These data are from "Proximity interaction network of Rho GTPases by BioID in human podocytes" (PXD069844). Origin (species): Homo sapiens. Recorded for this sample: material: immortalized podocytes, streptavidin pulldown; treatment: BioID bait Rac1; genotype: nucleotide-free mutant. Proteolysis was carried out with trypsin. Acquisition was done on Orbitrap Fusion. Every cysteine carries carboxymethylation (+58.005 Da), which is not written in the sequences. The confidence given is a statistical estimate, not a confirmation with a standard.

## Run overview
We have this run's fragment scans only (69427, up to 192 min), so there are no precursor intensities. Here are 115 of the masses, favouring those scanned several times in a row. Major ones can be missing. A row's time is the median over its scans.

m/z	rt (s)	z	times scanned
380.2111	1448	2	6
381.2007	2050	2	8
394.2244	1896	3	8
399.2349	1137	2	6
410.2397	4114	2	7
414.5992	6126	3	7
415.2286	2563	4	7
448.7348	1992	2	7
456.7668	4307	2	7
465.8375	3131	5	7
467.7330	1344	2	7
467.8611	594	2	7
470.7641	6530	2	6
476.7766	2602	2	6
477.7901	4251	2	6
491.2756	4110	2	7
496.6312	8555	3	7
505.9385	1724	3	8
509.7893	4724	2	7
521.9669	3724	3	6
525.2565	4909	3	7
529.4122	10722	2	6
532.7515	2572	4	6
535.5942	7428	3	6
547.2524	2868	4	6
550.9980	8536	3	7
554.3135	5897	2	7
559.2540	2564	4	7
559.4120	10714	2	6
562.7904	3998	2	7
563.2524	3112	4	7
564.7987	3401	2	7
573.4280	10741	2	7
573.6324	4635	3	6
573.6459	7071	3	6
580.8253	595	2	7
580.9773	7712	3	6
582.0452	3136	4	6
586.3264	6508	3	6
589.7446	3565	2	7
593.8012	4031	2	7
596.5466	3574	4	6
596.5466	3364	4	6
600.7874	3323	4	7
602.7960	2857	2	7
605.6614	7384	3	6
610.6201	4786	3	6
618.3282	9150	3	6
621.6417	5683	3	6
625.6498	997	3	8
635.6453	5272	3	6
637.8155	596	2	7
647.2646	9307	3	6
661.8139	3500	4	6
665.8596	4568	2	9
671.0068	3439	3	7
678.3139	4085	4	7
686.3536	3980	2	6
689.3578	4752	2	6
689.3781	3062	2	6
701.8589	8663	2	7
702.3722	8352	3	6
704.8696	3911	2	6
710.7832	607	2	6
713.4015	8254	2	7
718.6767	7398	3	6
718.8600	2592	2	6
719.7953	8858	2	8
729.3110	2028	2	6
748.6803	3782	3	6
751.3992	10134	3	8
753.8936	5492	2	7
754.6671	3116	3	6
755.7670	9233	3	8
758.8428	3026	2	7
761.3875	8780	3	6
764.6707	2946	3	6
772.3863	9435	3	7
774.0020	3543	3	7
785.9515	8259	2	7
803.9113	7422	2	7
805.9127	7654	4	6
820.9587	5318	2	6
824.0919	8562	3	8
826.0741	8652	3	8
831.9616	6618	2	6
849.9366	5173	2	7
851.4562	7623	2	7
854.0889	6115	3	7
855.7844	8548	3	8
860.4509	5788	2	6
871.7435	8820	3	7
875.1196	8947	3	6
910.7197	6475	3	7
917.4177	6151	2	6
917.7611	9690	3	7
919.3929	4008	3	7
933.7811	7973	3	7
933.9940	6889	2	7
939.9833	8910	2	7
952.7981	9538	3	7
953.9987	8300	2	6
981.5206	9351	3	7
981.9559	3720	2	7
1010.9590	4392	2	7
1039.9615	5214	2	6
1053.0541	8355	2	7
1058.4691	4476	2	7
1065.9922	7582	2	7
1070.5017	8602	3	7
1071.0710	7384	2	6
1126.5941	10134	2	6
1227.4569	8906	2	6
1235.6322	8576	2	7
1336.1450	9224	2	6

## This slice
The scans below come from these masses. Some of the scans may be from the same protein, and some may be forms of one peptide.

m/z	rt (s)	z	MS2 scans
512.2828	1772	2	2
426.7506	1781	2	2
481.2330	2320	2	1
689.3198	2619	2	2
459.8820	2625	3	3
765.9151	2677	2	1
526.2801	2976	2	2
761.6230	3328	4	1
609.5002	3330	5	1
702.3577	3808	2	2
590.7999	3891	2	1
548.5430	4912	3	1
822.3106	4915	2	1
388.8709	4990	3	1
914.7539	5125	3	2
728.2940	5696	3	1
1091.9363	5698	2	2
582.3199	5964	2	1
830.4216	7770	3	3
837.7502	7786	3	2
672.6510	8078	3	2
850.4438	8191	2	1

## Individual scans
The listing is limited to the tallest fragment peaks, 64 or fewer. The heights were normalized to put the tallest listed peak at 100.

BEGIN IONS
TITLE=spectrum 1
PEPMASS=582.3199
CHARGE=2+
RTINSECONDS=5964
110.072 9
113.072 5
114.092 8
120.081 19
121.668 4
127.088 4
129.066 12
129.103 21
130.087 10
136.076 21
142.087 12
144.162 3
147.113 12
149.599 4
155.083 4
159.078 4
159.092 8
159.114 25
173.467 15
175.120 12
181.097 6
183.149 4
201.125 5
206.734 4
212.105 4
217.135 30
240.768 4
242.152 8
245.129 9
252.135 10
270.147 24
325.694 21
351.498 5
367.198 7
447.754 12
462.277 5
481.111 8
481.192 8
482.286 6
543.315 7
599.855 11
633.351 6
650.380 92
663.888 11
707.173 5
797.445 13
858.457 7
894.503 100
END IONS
Assigned peaks: y1 +R at 175.120 | y4 +HIG at 482.286 | y6 +PA at 650.380 | y6++ at 325.694 | y7 +F at 797.445 | y8 +P at 894.503 | y8++ at 447.754 | b1 +(+27.99)-L at 142.087 | b2 +Q at 270.147 | b3 +P at 367.198 | y6-NH3 at 633.351 | b2-H2O at 252.135 | a1 at 114.092 | a2 at 242.152 | int. PF-CO at 217.135 | int. PF at 245.129 | imm(H) at 110.072 | imm(F) at 120.081
Sequences that fit: {"(+27.99)-LQPFPAHIGR": "85%"}

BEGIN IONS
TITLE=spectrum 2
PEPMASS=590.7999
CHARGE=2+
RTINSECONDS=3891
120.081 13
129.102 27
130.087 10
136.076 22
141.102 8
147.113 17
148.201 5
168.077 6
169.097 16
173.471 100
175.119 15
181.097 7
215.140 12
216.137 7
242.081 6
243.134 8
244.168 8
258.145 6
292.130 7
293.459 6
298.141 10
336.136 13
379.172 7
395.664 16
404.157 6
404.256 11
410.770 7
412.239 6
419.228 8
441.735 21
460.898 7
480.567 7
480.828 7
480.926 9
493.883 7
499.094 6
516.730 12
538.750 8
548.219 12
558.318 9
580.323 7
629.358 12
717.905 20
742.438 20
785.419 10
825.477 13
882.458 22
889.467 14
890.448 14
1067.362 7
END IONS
Assigned peaks: y1 +R at 175.119 | y4 +FVH at 558.318 | y5 +A at 629.358 | y6 +L at 742.438 | y7 +M(+15.99) at 889.467 | b2 +YQ at 292.130 | y7-CH4SO at 825.477 | imm(F) at 120.081 | imm(Y) at 136.076
Sequences that fit: {"YQM(+15.99)LAFVHR": "99%"}

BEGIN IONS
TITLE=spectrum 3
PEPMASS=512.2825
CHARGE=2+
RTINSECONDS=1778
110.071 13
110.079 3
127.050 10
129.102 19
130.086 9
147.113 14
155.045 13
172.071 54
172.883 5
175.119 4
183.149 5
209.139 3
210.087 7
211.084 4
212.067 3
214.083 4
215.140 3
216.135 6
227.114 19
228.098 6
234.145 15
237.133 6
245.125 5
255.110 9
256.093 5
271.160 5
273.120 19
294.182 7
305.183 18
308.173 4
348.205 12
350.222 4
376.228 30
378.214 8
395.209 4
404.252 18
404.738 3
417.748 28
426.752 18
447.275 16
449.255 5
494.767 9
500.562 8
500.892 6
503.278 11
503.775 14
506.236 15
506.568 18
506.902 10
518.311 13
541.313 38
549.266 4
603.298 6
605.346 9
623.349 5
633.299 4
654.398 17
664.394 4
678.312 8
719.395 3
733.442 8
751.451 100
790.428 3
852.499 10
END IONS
Assigned peaks: y1 +K at 147.113 | y2 +S at 234.145 | y3 +A at 305.183 | y4 +V at 404.252 | y5 +H at 541.313 | y5++ at 271.160 | y6 +L at 654.398 | y7 +P at 751.451 | y7++ at 376.228 | y8 +T at 852.499 | y8++ at 426.752 | b2 +GN at 172.071 | b3 +T at 273.120 | b7 at 719.395 | b8 +A at 790.428 | y1-H2O at 129.102 | y1-NH3 at 130.086 | y2-H2O at 216.135 | y7-H2O at 733.442 | y8-H2O++ at 417.748 | b2-NH3 at 155.045 | b3-H2O at 255.110 | b3-NH3 at 256.093 | b6-NH3 at 603.298 | a3 at 245.125 | precursor-H2O++ at 503.278 | precursor-NH3++ at 503.775 | int. HV-CO at 209.139 | int. HV at 237.133 | int. HVA at 308.173 | int. PLH at 348.205 | int. LHV at 350.222 | int. PLHV at 447.275 | int. TPLH at 449.255 | int. PLHVA at 518.311 | int. PLHVAS at 605.346 | imm(H) at 110.071
Sequences that fit: {"GNTPLHVASK": "99%"}

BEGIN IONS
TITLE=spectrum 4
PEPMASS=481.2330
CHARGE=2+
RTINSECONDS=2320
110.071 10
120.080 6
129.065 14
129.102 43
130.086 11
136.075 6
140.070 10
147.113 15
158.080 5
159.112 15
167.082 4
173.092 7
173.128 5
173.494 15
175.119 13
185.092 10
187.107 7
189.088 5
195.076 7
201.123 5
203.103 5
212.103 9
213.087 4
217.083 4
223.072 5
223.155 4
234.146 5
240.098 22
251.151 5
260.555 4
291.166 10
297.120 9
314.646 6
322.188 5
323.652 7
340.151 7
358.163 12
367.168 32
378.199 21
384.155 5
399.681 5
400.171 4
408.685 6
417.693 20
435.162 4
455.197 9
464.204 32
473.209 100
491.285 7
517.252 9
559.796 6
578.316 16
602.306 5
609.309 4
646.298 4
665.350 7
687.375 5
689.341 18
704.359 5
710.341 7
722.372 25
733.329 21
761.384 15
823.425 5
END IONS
Assigned peaks: y1 +K at 147.113 | y2 +S at 234.146 | y3 +G at 291.166 | y4 +S at 378.199 | y5 +L at 491.285 | y6 +S at 578.316 | y7 +S at 665.350 | y8 +G at 722.372 | b2 +(-17.03)-QQ at 240.098 | b3 +G at 297.120 | b4 +S at 384.155 | y1-H2O at 129.102 | y1-NH3 at 130.086 | y8-H2O at 704.359 | b2-NH3 at 223.072 | a2 at 212.103
Sequences that fit: {"(-17.03)-QQGSSLSGSK": "99%"}

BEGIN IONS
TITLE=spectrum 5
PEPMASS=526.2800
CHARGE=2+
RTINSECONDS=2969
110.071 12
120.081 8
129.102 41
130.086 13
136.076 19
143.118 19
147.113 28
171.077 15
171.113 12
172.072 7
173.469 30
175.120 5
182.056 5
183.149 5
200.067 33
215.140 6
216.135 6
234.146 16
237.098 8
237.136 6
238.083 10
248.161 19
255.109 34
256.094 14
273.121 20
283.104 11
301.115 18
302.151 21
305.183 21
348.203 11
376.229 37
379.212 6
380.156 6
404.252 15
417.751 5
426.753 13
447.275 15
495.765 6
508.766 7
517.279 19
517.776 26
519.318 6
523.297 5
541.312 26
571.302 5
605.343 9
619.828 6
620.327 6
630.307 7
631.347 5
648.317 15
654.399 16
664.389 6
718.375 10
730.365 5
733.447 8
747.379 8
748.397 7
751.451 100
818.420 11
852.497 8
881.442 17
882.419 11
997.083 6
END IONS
Relative to scan 3, the neutral mass is about 27.99 Da heavier. Recurring here: scan 3's y3, y4, y5, y6, y7, y7++, y8 and y8++. Moved by the same mass: that scan's b2 to 200.067, b3 to 301.115, b7 to 747.379, b8 to 818.420.
Assigned peaks: y1 +K at 147.113 | y2 +S at 234.146 | y3 +A at 305.183 | y4 +V at 404.252 | y5 +H at 541.312 | y6 +L at 654.399 | y7 +P at 751.451 | y7++ at 376.229 | y8 +T at 852.497 | y8++ at 426.753 | b2 +(+27.99)-GN at 200.067 | b3 +T at 301.115 | b6 +PLH at 648.317 | b7 +V at 747.379 | b8 +A at 818.420 | y1-H2O at 129.102 | y1-NH3 at 130.086 | y2-H2O at 216.135 | y5-H2O at 523.297 | y8-H2O++ at 417.751 | b2-H2O at 182.056 | b3-H2O at 283.104 | b4-H2O at 380.156 | b6-H2O at 630.307 | a2 at 172.072 | a3 at 273.121 | precursor-H2O++ at 517.279 | int. VA-CO at 143.118 | int. VA at 171.113 | int. HV at 237.136 | int. PLH at 348.203 | int. PLHV at 447.275 | int. PLHVAS at 605.343 | imm(H) at 110.071
Sequences that fit: {"(+27.99)-GNTPLHVASK": "90%"}

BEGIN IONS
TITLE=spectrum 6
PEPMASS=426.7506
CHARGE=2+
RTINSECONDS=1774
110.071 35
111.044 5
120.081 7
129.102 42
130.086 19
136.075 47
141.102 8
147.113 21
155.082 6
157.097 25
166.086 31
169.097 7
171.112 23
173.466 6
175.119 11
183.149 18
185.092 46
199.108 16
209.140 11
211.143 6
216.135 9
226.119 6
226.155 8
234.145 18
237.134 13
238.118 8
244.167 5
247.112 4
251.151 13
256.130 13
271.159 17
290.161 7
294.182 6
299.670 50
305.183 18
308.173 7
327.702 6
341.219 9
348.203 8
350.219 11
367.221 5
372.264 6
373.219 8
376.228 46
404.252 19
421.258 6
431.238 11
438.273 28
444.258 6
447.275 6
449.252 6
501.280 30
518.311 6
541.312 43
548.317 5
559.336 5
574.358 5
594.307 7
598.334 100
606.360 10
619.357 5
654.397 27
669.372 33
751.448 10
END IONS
Relative to scan 3, the neutral mass is about 171.06 Da lighter. Recurring here: scan 3's y2, y3, y4, y5, y5++, y6, y7 and y7++. Shifted by that mass: scan 3's b8 to 619.357 (b6 here).
Assigned peaks: y1 +K at 147.113 | y2 +S at 234.145 | y3 +A at 305.183 | y4 +V at 404.252 | y5 +H at 541.312 | y5++ at 271.159 | y6 +L at 654.397 | y6++ at 327.702 | y7 +P at 751.448 | y7++ at 376.228 | b2 +TP at 199.108 | b4 +LH at 449.252 | b5 +V at 548.317 | b6 +A at 619.357 | y1-H2O at 129.102 | y1-NH3 at 130.086 | y2-H2O at 216.135 | y7-H2O++ at 367.221 | b3-H2O at 294.182 | b4-H2O at 431.238 | a2 at 171.112 | a4 at 421.258 | int. HVA at 308.173 | int. PLH at 348.203 | int. LHV at 350.219 | int. PLHV at 447.275 | int. PLHVA at 518.311 | imm(H) at 110.071
Sequences that fit: {"TPLHVASK": "99%"}

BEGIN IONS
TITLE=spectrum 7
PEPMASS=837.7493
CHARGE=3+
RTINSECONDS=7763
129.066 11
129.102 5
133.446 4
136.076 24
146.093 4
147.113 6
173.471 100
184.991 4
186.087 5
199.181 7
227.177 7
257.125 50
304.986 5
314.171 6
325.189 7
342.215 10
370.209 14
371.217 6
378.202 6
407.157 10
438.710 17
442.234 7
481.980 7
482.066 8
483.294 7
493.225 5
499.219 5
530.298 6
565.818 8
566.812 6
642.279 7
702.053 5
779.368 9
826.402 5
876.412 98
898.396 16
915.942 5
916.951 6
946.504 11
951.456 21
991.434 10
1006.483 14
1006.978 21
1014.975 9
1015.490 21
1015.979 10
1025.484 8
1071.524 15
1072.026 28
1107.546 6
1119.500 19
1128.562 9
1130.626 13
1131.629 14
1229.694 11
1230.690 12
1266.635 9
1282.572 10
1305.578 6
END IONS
Assigned peaks: y1 +K at 147.113 | y4 +SSG at 378.202 | y5 +D at 493.225 | y8 +GTQ at 779.368 | y9 +P at 876.412 | y9++ at 438.710 | y10 +D at 991.434 | y12 +GA at 1119.500 | y13 +Y at 1282.572 | y20++ at 1014.975 | y21++ +L at 1071.524 | b2 +AG at 129.066 | b3 +Q at 257.125 | b4 +I at 370.209 | b5 +L at 483.294 | b9 at 946.504 | b11 +LA at 1130.626 | b12 +V at 1229.694 | y1-H2O at 129.102 | y20-NH3++ at 1006.483 | a4 at 342.215 | int. GQ at 186.087 | int. IL-CO at 199.181 | int. IL at 227.177 | int. YGAD at 407.157 | int. PGTQD at 499.219 | imm(Y) at 136.076 | y20-NH3++ iso1 at 1006.978 | y21++ iso1 at 1072.026 | b11 iso1 at 1131.629 | b12 iso1 at 1230.690
Sequences that fit: {"AGQILQAELLAVYGADPGTQDSSGK with a sodium ion in place of a proton (+21.982 Da) (unlocalised)": "90%"}

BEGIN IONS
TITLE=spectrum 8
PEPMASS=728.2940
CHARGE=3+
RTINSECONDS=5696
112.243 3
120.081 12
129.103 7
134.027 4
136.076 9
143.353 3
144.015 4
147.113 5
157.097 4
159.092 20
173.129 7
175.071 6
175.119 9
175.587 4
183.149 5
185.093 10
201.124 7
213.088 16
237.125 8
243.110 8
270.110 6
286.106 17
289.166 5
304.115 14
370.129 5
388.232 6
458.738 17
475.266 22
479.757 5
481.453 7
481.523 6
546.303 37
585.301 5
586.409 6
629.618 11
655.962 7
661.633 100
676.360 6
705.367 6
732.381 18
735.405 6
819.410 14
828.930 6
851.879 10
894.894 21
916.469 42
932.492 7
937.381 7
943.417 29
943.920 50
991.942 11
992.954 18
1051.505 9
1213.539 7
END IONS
Assigned peaks: y1 +R at 175.119 | y2 +N at 289.166 | y3 +V at 388.232 | y4 +S at 475.266 | y5 +A at 546.303 | y6 +W at 732.381 | y7 +S at 819.410 | y8 +P at 916.469 | y8++ at 458.738 | b2 +SS at 175.071 | b3 +E at 304.115 | b3-H2O at 286.106 | int. GPD at 270.110 | imm(W) at 159.092
Sequences that fit: {"SSEVCADCSGPDPSWASVNR": "99%"}

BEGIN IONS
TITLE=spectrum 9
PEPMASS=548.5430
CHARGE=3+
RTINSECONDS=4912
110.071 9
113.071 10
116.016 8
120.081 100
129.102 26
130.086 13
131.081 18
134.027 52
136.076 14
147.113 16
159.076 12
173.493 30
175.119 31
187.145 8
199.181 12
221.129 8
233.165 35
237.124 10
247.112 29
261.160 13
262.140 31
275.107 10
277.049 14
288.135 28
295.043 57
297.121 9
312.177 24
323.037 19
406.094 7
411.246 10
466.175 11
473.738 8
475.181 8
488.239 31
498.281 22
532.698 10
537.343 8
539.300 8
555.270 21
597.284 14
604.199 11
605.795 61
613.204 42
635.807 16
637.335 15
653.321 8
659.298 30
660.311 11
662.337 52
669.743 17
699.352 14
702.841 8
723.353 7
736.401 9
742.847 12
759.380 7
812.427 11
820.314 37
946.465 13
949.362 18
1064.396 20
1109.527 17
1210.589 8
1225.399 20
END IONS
Assigned peaks: y1 +R at 175.119 | y2 +H at 312.177 | y3 +V at 411.246 | y4 +S at 498.281 | y5 +C at 659.298 | y6 +C at 820.314 | y7 +E at 949.362 | y7++ at 475.181 | y8 +D at 1064.396 | y8++ at 532.698 | y9 +C at 1225.399 | y9++ at 613.204 | y10++ +L at 669.743 | b2 +GT at 159.076 | y7-H2O++ at 466.175 | y9-H2O++ at 604.199 | b3-H2O at 288.135 | a2 at 131.081 | int. CDE at 406.094 | imm(H) at 110.071 | imm(F) at 120.081
Sequences that fit: {"GTFLCDECCSVHR": "99%"}

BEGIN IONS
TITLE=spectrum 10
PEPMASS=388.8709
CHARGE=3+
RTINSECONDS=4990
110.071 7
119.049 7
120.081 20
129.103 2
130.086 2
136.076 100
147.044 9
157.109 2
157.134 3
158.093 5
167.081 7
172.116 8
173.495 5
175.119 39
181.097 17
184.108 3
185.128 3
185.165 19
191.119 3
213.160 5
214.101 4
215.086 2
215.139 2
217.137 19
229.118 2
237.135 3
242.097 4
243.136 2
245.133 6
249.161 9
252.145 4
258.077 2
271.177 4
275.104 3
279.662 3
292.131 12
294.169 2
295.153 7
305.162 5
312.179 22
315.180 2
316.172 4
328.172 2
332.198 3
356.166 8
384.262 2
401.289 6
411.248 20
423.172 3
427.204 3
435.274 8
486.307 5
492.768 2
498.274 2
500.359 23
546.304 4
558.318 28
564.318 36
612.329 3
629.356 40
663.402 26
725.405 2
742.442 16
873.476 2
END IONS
Relative to scan 2, the neutral mass is about 15.99 Da lighter. Recurring here: scan 2's b2, y1, y4, y5 and y6. Shifted by that mass: scan 2's y7 to 873.476.
Assigned peaks: y1 +R at 175.119 | y2 +H at 312.179 | y3 +V at 411.248 | y4 +F at 558.318 | y4++ at 279.662 | y5 +A at 629.356 | y5++ at 315.180 | y6 +L at 742.442 | y7 +M at 873.476 | b2 +YQ at 292.131 | b3 +M at 423.172 | y1-H2O at 157.109 | y1-NH3 at 158.093 | y2-H2O at 294.169 | y2-NH3 at 295.153 | y5-NH3 at 612.329 | y6-NH3 at 725.405 | b2-NH3 at 275.104 | int. LA-CO at 157.134 | int. LA at 185.128 | int. ML-CO at 217.137 | int. VH at 237.135 | int. ML at 245.133 | int. MLA at 316.172 | int. LAF at 332.198 | imm(H) at 110.071 | imm(F) at 120.081 | imm(Y) at 136.076
Sequences that fit: {"YQMLAFVHR": "99%"}

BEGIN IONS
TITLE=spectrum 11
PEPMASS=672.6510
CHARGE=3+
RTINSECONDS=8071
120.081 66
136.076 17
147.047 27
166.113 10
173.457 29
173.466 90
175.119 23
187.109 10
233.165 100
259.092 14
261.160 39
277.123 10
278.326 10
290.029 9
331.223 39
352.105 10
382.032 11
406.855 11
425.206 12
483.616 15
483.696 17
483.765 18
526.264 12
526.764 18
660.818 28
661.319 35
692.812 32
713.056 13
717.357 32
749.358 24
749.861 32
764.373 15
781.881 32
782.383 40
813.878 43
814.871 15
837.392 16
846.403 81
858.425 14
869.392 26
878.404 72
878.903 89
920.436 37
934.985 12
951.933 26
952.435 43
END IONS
Assigned peaks: y1 +R at 175.119 | y2 +R at 331.223 | y2++ at 166.113 | y7 at 952.435 | y8++ +V at 526.264 | y11++ +AM(+15.99)D at 692.812 | y12++ +L at 749.358 | y13++ +E at 813.878 | y14++ +E at 878.404 | y15++ +F at 951.933 | b2 +LF at 261.160 | y11-CH4SO++ at 660.818 | y12-CH4SO++ at 717.357 | y13-CH4SO++ at 781.881 | y14-CH4SO++ at 846.403 | y14-H2O++ at 869.392 | a2 at 233.165 | int. EE at 259.092 | imm(F) at 120.081 | imm(Y) at 136.076 | y11-CH4SO++ iso1 at 661.319 | y12++ iso1 at 749.861 | y13-CH4SO++ iso1 at 782.383 | y14++ iso1 at 878.903
Sequences that fit: {"LFEELAM(+15.99)DVYDEVDRR": "99%"}

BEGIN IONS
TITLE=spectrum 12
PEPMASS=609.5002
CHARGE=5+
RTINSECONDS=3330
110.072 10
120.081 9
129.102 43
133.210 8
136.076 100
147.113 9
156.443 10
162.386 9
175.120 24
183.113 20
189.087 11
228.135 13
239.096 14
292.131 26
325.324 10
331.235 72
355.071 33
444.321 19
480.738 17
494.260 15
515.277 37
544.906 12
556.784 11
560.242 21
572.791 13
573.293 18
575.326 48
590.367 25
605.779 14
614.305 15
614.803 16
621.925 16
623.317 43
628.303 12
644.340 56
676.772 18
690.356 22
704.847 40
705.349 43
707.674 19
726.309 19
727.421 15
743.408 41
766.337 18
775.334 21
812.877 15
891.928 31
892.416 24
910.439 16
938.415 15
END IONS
Assigned peaks: y1 +R at 175.120 | y5 at 590.367 | y6 +H at 727.421 | y9++ +TSN at 515.277 | y10++ +D at 572.791 | y11++ +T at 623.317 | y12++ +Y at 704.847 | y16++ at 891.928 | b6 at 644.340 | b7 +V at 743.408 | y11-H2O++ at 614.305 | y11-NH3++ at 614.803 | b2-H2O++ at 120.081 | int. TS at 189.087 | int. QV at 228.135 | int. YQ at 292.131 | imm(H) at 110.072 | imm(Y) at 136.076 | y10++ iso1 at 573.293 | y12++ iso1 at 705.349
Sequences that fit: {"KQATTNVYQVQTGSEYTDTSNHSSLKR": "90%"}

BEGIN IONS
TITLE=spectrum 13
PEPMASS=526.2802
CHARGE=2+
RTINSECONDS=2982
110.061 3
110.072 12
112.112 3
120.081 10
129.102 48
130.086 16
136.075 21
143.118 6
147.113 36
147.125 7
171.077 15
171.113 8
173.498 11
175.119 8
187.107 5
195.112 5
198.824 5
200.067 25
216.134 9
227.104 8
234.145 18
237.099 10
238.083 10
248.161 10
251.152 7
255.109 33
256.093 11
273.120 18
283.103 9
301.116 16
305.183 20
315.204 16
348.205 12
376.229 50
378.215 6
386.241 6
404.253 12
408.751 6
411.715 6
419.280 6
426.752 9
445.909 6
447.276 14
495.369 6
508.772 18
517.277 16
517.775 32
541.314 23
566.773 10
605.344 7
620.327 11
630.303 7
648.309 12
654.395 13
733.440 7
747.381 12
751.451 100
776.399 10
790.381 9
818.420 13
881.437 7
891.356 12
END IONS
Same precursor as scan 5 and at about the same time. Recurring here: scan 5's y2, y3, y4, y5, y6, y7, y7++ and y8++.
Assigned peaks: y1 +K at 147.113 | y2 +S at 234.145 | y3 +A at 305.183 | y4 +V at 404.253 | y5 +H at 541.314 | y6 +L at 654.395 | y7 +P at 751.451 | y7++ at 376.229 | y8++ +T at 426.752 | b2 +(+27.99)-GN at 200.067 | b3 +T at 301.116 | b6 +PLH at 648.309 | b7 +V at 747.381 | b8 +A at 818.420 | y1-H2O at 129.102 | y1-NH3 at 130.086 | y2-H2O at 216.134 | y4-H2O at 386.241 | y7-H2O at 733.440 | b3-H2O at 283.103 | b6-H2O at 630.303 | a3 at 273.120 | precursor-H2O++ at 517.277 | precursor-NH3++ at 517.775 | int. VA-CO at 143.118 | int. VA at 171.113 | int. LH at 251.152 | int. PLH at 348.205 | int. PLHV at 447.276 | int. PLHVAS at 605.344 | imm(H) at 110.072
Sequences that fit: {"(+27.99)-GNTPLHVASK": "90%"}

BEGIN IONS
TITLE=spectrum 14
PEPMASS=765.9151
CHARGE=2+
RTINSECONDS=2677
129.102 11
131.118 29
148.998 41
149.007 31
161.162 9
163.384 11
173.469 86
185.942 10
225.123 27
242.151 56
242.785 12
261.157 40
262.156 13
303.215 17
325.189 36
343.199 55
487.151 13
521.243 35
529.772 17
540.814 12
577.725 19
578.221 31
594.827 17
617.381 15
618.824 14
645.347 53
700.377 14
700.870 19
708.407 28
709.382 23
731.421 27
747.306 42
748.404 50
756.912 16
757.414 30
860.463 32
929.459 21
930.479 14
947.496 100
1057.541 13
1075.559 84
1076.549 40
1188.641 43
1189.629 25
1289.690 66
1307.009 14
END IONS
Assigned peaks: y2 +RK at 303.215 | y5 +SNL at 617.381 | y6 +N at 731.421 | y7 +E at 860.463 | y8 +S at 947.496 | y9 +Q at 1075.559 | y10 +L at 1188.641 | y10++ at 594.827 | y11 +T at 1289.690 | y11++ at 645.347 | y12++ +Q at 709.382 | b2 +LQ at 242.151 | b3 +T at 343.199 | y1-H2O at 129.102 | y8-NH3 at 930.479 | y9-H2O at 1057.541 | y9-NH3++ at 529.772 | y12-H2O++ at 700.377 | y12-NH3++ at 700.870 | b2-NH3 at 225.123 | b3-H2O at 325.189 | precursor-H2O++ at 756.912 | precursor-NH3++ at 757.414
Sequences that fit: {"LQTLQSENSNLRK": "99%"}

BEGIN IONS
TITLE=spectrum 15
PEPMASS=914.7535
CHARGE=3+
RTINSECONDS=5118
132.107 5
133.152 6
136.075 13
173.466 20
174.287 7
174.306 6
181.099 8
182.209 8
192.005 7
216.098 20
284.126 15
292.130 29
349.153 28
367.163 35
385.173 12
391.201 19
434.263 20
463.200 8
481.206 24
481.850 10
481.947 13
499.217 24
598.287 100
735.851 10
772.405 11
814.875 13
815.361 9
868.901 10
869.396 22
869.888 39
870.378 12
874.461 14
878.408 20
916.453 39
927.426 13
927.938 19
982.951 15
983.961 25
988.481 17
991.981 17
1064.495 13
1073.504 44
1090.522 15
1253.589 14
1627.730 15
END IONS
Assigned peaks: y4 at 434.263 | y7 +SNH at 772.405 | y17++ at 927.426 | b3 +(-17.03)-QAT at 284.126 | b4 +T at 385.173 | b5 +N at 499.217 | b6 +V at 598.287 | b9 +YQV at 988.481 | y16-H2O++ at 868.901 | y16-NH3++ at 869.396 | y18-NH3++ at 982.951 | y19-NH3++ at 1064.495 | b4-H2O at 367.163 | b5-H2O at 481.206 | int. TN at 216.098 | int. YQ at 292.130 | int. VYQ at 391.201 | imm(Y) at 136.075
Sequences that fit: {"(-17.03)-QATTNVYQVQTGSEYTDTSNHSSLK": "90%"}

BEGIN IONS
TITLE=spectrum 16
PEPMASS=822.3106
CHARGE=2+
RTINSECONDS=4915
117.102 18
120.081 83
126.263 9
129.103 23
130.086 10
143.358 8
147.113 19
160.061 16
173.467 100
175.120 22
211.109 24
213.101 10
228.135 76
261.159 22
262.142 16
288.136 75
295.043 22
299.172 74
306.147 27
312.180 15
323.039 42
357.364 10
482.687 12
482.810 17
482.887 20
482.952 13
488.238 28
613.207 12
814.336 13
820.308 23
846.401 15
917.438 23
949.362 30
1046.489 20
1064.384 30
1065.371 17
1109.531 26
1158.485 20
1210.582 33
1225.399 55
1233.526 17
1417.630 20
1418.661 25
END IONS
Same neutral mass as scan 9, in a different charge state and at about the same time. Shared peaks include that scan's y1, y2, y6, y7, y8, y9 and y9++.
Assigned peaks: y1 +R at 175.120 | y2 +H at 312.180 | y6 at 820.308 | y7 +E at 949.362 | y8 +D at 1064.384 | y9 +C at 1225.399 | y9++ at 613.207 | b3 +GTF at 306.147 | b3-H2O at 288.136 | imm(F) at 120.081
Sequences that fit: {"GTFLCDECCSVHR": "99%"}

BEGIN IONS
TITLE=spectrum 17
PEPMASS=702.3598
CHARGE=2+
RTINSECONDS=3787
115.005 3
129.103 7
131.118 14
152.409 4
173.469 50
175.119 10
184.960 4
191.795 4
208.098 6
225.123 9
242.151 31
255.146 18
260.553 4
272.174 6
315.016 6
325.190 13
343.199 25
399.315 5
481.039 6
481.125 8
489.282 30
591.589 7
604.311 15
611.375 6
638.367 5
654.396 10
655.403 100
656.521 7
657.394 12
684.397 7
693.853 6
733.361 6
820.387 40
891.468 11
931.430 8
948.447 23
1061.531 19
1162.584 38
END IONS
Against scan 14, the neutral mass is about 127.11 Da lighter. Recurring here: that scan's b2 and b3. Moved by the same mass: scan 14's y6 to 604.311 (y5 here), y7 to 733.361 (y6 here), y8 to 820.387 (y7 here), y9 to 948.447 (y8 here), y10 to 1061.531 (y9 here).
Assigned peaks: y1 +R at 175.119 | y4 +SNL at 489.282 | y5 +N(+0.98) at 604.311 | y6 +E at 733.361 | y7 +S at 820.387 | y8 +Q at 948.447 | y9 +L at 1061.531 | y10 +T at 1162.584 | b2 +LQ at 242.151 | b3 +T at 343.199 | y8-NH3 at 931.430 | b2-NH3 at 225.123 | b3-H2O at 325.190 | precursor-NH3++ at 693.853
Sequences that fit: {"LQTLQSEN(+0.98)SNLR": "98%"}

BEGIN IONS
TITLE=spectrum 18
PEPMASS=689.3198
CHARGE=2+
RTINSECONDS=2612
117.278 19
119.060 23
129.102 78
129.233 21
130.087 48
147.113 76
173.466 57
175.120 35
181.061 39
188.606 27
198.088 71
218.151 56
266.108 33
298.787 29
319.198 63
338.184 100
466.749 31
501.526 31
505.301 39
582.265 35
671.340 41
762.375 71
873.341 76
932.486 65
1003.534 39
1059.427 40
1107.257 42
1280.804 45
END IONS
Assigned peaks: y1 +K at 147.113 | y2 +A at 218.151 | y3 +T at 319.198 | y5 +SV at 505.301 | b7 at 873.341 | y1-H2O at 129.102 | y1-NH3 at 130.087
Sequences that fit: {"LPCRDDDSVTAK": "90%"}

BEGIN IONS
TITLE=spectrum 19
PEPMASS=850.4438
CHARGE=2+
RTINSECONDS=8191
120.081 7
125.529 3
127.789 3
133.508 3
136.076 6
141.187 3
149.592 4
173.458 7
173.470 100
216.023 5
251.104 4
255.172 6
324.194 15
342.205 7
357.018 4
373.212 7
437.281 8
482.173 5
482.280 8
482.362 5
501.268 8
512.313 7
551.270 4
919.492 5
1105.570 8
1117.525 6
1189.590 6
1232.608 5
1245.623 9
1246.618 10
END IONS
Assigned peaks: y3 +PEK at 373.212 | y11 at 1245.623 | b2 +(+27.99)-LL at 255.172 | b3 +S at 342.205 | b5 +LG at 512.313 | b3-H2O at 324.194 | b4-H2O at 437.281 | imm(F) at 120.081 | y11 iso1 at 1246.618
Sequences that fit: {"(+27.99)-LLSLGAQANFFHPEK": "40%"}

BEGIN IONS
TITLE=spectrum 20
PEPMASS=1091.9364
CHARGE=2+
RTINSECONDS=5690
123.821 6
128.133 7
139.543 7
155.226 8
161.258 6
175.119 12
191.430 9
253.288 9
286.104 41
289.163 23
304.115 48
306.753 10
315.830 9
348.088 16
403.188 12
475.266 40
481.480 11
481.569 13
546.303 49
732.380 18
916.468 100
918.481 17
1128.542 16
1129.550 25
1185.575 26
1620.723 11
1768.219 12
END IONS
The same neutral mass as scan 8, in a different charge state and at about the same time. Recurring here: scan 8's b3, y1, y2, y4, y5, y6 and y8.
Assigned peaks: y1 +R at 175.119 | y2 +N at 289.163 | y4 +SV at 475.266 | y5 +A at 546.303 | y6 +W at 732.380 | y8 +PS at 916.468 | y10 +PD at 1128.542 | y11 +G at 1185.575 | b3 +SSE at 304.115 | b4 +V at 403.188 | b3-H2O at 286.104 | int. CAD at 348.088
Sequences that fit: {"SSEVCADCSGPDPSWASVNR": "99%"}

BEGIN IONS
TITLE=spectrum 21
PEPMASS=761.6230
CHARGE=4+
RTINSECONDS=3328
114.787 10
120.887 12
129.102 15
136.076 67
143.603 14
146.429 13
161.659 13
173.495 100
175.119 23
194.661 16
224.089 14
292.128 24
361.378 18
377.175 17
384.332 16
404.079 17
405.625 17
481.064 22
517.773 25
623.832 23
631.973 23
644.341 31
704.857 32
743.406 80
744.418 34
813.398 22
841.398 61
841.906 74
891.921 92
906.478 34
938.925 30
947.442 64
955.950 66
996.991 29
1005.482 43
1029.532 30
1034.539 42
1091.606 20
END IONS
Same neutral mass as scan 12, in a different charge state and at about the same time. Shared peaks include that scan's b6, b7, y1, y12++ and y16++.
Assigned peaks: y1 +R at 175.119 | y9 at 1029.532 | y12++ +YTD at 704.857 | y15++ +GSE at 841.398 | y16++ +T at 891.921 | y17++ +Q at 955.950 | y18++ +V at 1005.482 | b6 at 644.341 | b7 +V at 743.406 | b8 +Y at 906.478 | b9 +Q at 1034.539 | b9++ at 517.773 | y17-NH3++ at 947.442 | y18-NH3++ at 996.991 | int. YQ at 292.128 | imm(Y) at 136.076 | y15++ iso1 at 841.906
Sequences that fit: {"KQATTNVYQVQTGSEYTDTSNHSSLKR": "90%"}

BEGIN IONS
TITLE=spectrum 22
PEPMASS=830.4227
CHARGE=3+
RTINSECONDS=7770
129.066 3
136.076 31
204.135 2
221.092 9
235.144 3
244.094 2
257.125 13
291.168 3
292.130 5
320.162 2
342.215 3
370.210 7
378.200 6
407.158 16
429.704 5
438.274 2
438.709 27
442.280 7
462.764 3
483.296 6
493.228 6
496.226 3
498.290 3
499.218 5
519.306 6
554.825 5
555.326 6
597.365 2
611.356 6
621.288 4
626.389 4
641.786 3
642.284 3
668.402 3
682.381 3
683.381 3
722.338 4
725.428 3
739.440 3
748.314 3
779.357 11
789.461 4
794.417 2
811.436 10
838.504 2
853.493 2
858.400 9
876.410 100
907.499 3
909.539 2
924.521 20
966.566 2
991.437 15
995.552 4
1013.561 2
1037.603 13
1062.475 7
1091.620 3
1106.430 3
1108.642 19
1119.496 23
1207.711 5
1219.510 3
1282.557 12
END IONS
Compared with scan 7, this peptide measures about 21.98 Da lighter. The peaks in common include scan 7's y4, y5, y8, y9, y9++, y10, y12 and y13. Shifted by that mass: scan 7's b9 to 924.521, b11 to 1108.642, b12 to 1207.711.
Assigned peaks: y2 +GK at 204.135 | y3 +S at 291.168 | y4 +S at 378.200 | y5 +D at 493.228 | y6 +Q at 621.288 | y7 +T at 722.338 | y8 +G at 779.357 | y9 +P at 876.410 | y9++ at 438.709 | y10 +D at 991.437 | y10++ at 496.226 | y11 +A at 1062.475 | y12 +G at 1119.496 | y13 +Y at 1282.557 | y13++ at 641.786 | b2 +AG at 129.066 | b3 +Q at 257.125 | b4 +I at 370.210 | b5 +L at 483.296 | b6 +Q at 611.356 | b8 +AE at 811.436 | b9 +L at 924.521 | b10 +L at 1037.603 | b11 +A at 1108.642 | b12 +V at 1207.711 | y9-H2O at 858.400 | y9-H2O++ at 429.704 | b9-NH3 at 907.499 | b11-NH3 at 1091.620 | a4 at 342.215 | int. YG at 221.092 | int. QD at 244.094 | int. YGA at 292.130 | int. VYG at 320.162 | int. YGAD at 407.158 | int. PGTQD at 499.218 | imm(Y) at 136.076 | y13++ iso1 at 642.284
Sequences that fit: {"AGQILQAELLAVYGADPGTQDSSGK": "99%"}

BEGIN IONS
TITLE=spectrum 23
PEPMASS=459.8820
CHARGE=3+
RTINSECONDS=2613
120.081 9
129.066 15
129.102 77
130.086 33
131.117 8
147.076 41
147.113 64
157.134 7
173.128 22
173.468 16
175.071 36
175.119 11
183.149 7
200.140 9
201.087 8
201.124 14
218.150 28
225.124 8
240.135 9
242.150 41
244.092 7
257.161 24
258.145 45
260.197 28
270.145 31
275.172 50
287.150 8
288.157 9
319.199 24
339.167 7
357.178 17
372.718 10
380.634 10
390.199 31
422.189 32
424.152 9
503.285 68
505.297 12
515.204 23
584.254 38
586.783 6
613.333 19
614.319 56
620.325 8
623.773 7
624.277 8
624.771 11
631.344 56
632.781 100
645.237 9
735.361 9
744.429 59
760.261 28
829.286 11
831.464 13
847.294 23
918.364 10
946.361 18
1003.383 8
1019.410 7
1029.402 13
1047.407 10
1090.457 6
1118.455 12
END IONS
Same neutral mass as scan 18, in a different charge state and at about the same time. Shared peaks include scan 18's y1, y2, y3 and y5.
Assigned peaks: y1 +K at 147.113 | y2 +A at 218.150 | y3 +T at 319.199 | y5 +SV at 505.297 | y6 +D at 620.325 | y7 +D at 735.361 | y10++ +CRD at 584.254 | y11++ +P at 632.781 | y11+++ at 422.189 | y1-H2O at 129.102 | y1-NH3 at 130.086 | y2-H2O at 200.140 | y2-NH3 at 201.124 | y11-H2O++ at 623.773 | a2 at 183.149 | int. PCRDDD at 760.261 | y11-H2O++ iso1 at 624.277
Sequences that fit: {"LPCRDDDSVTAK": "99%"}
Apparently also in the isolation window: SSLQLDQK (2+), giving b2 at 175.071 | y2 at 275.172 | b3 at 288.157 | y3 at 390.199 | y4 at 503.285 | y5 at 631.344 | y6 at 744.429 | y7 at 831.464

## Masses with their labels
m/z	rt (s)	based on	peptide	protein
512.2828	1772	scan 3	GNTPLHVASK	GIT2
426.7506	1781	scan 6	TPLHVASK	GIT2 (or a close relative)
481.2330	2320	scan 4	(-17.03)-QQGSSLSGSK	GIT2
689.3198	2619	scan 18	LPCRDDDSVTAK	GIT2
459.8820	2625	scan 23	LPCRDDDSVTAK	GIT2
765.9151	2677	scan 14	LQTLQSENSNLRK	GIT2
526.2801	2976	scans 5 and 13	(+27.99)-GNTPLHVASK	GIT2
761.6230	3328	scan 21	KQATTNVYQVQTGSEYTDTSNHSSLKR	GIT2
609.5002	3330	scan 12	KQATTNVYQVQTGSEYTDTSNHSSLKR	GIT2
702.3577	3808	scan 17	LQTLQSEN(+0.98)SNLR	GIT2
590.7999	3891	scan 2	YQM(+15.99)LAFVHR	GIT2
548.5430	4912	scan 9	GTFLCDECCSVHR	GIT2
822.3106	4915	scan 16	GTFLCDECCSVHR	GIT2
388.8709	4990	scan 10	YQMLAFVHR	GIT2
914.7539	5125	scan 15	(-17.03)-QATTNVYQVQTGSEYTDTSNHSSLK	GIT2
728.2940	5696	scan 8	SSEVCADCSGPDPSWASVNR	GIT2
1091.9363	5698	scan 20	SSEVCADCSGPDPSWASVNR	GIT2
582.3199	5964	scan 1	(+27.99)-LQPFPAHIGR	GIT2
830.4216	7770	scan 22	AGQILQAELLAVYGADPGTQDSSGK	GIT2
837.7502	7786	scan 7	AGQILQAELLAVYGADPGTQDSSGK plus a sodium ion in place of a proton (+21.982 Da), site not determined	GIT2
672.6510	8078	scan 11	LFEELAM(+15.99)DVYDEVDRR	GIT2 (or a close relative)
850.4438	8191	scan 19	(+27.99)-LLSLGAQANFFHPEK (only a guess)	GIT2 (or a close relative), if the peptide is right

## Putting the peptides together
- Scans 1, 2, 3, 4, 5, 6, 7, 8, 9, 10, 11, 12, 13, 14, 15, 16, 17, 18, 20, 21, 22 and 23: 14 peptides of ARF GTPase-activating protein GIT2 (GIT2, Q14161). These scans cover residues 7-39, 111-131, 167-201, 277-292, 357-366, 465-503 and 541-550 of its 759 residues. 2 of the peptides could also come from a close relative. Scan 19 may belong here too.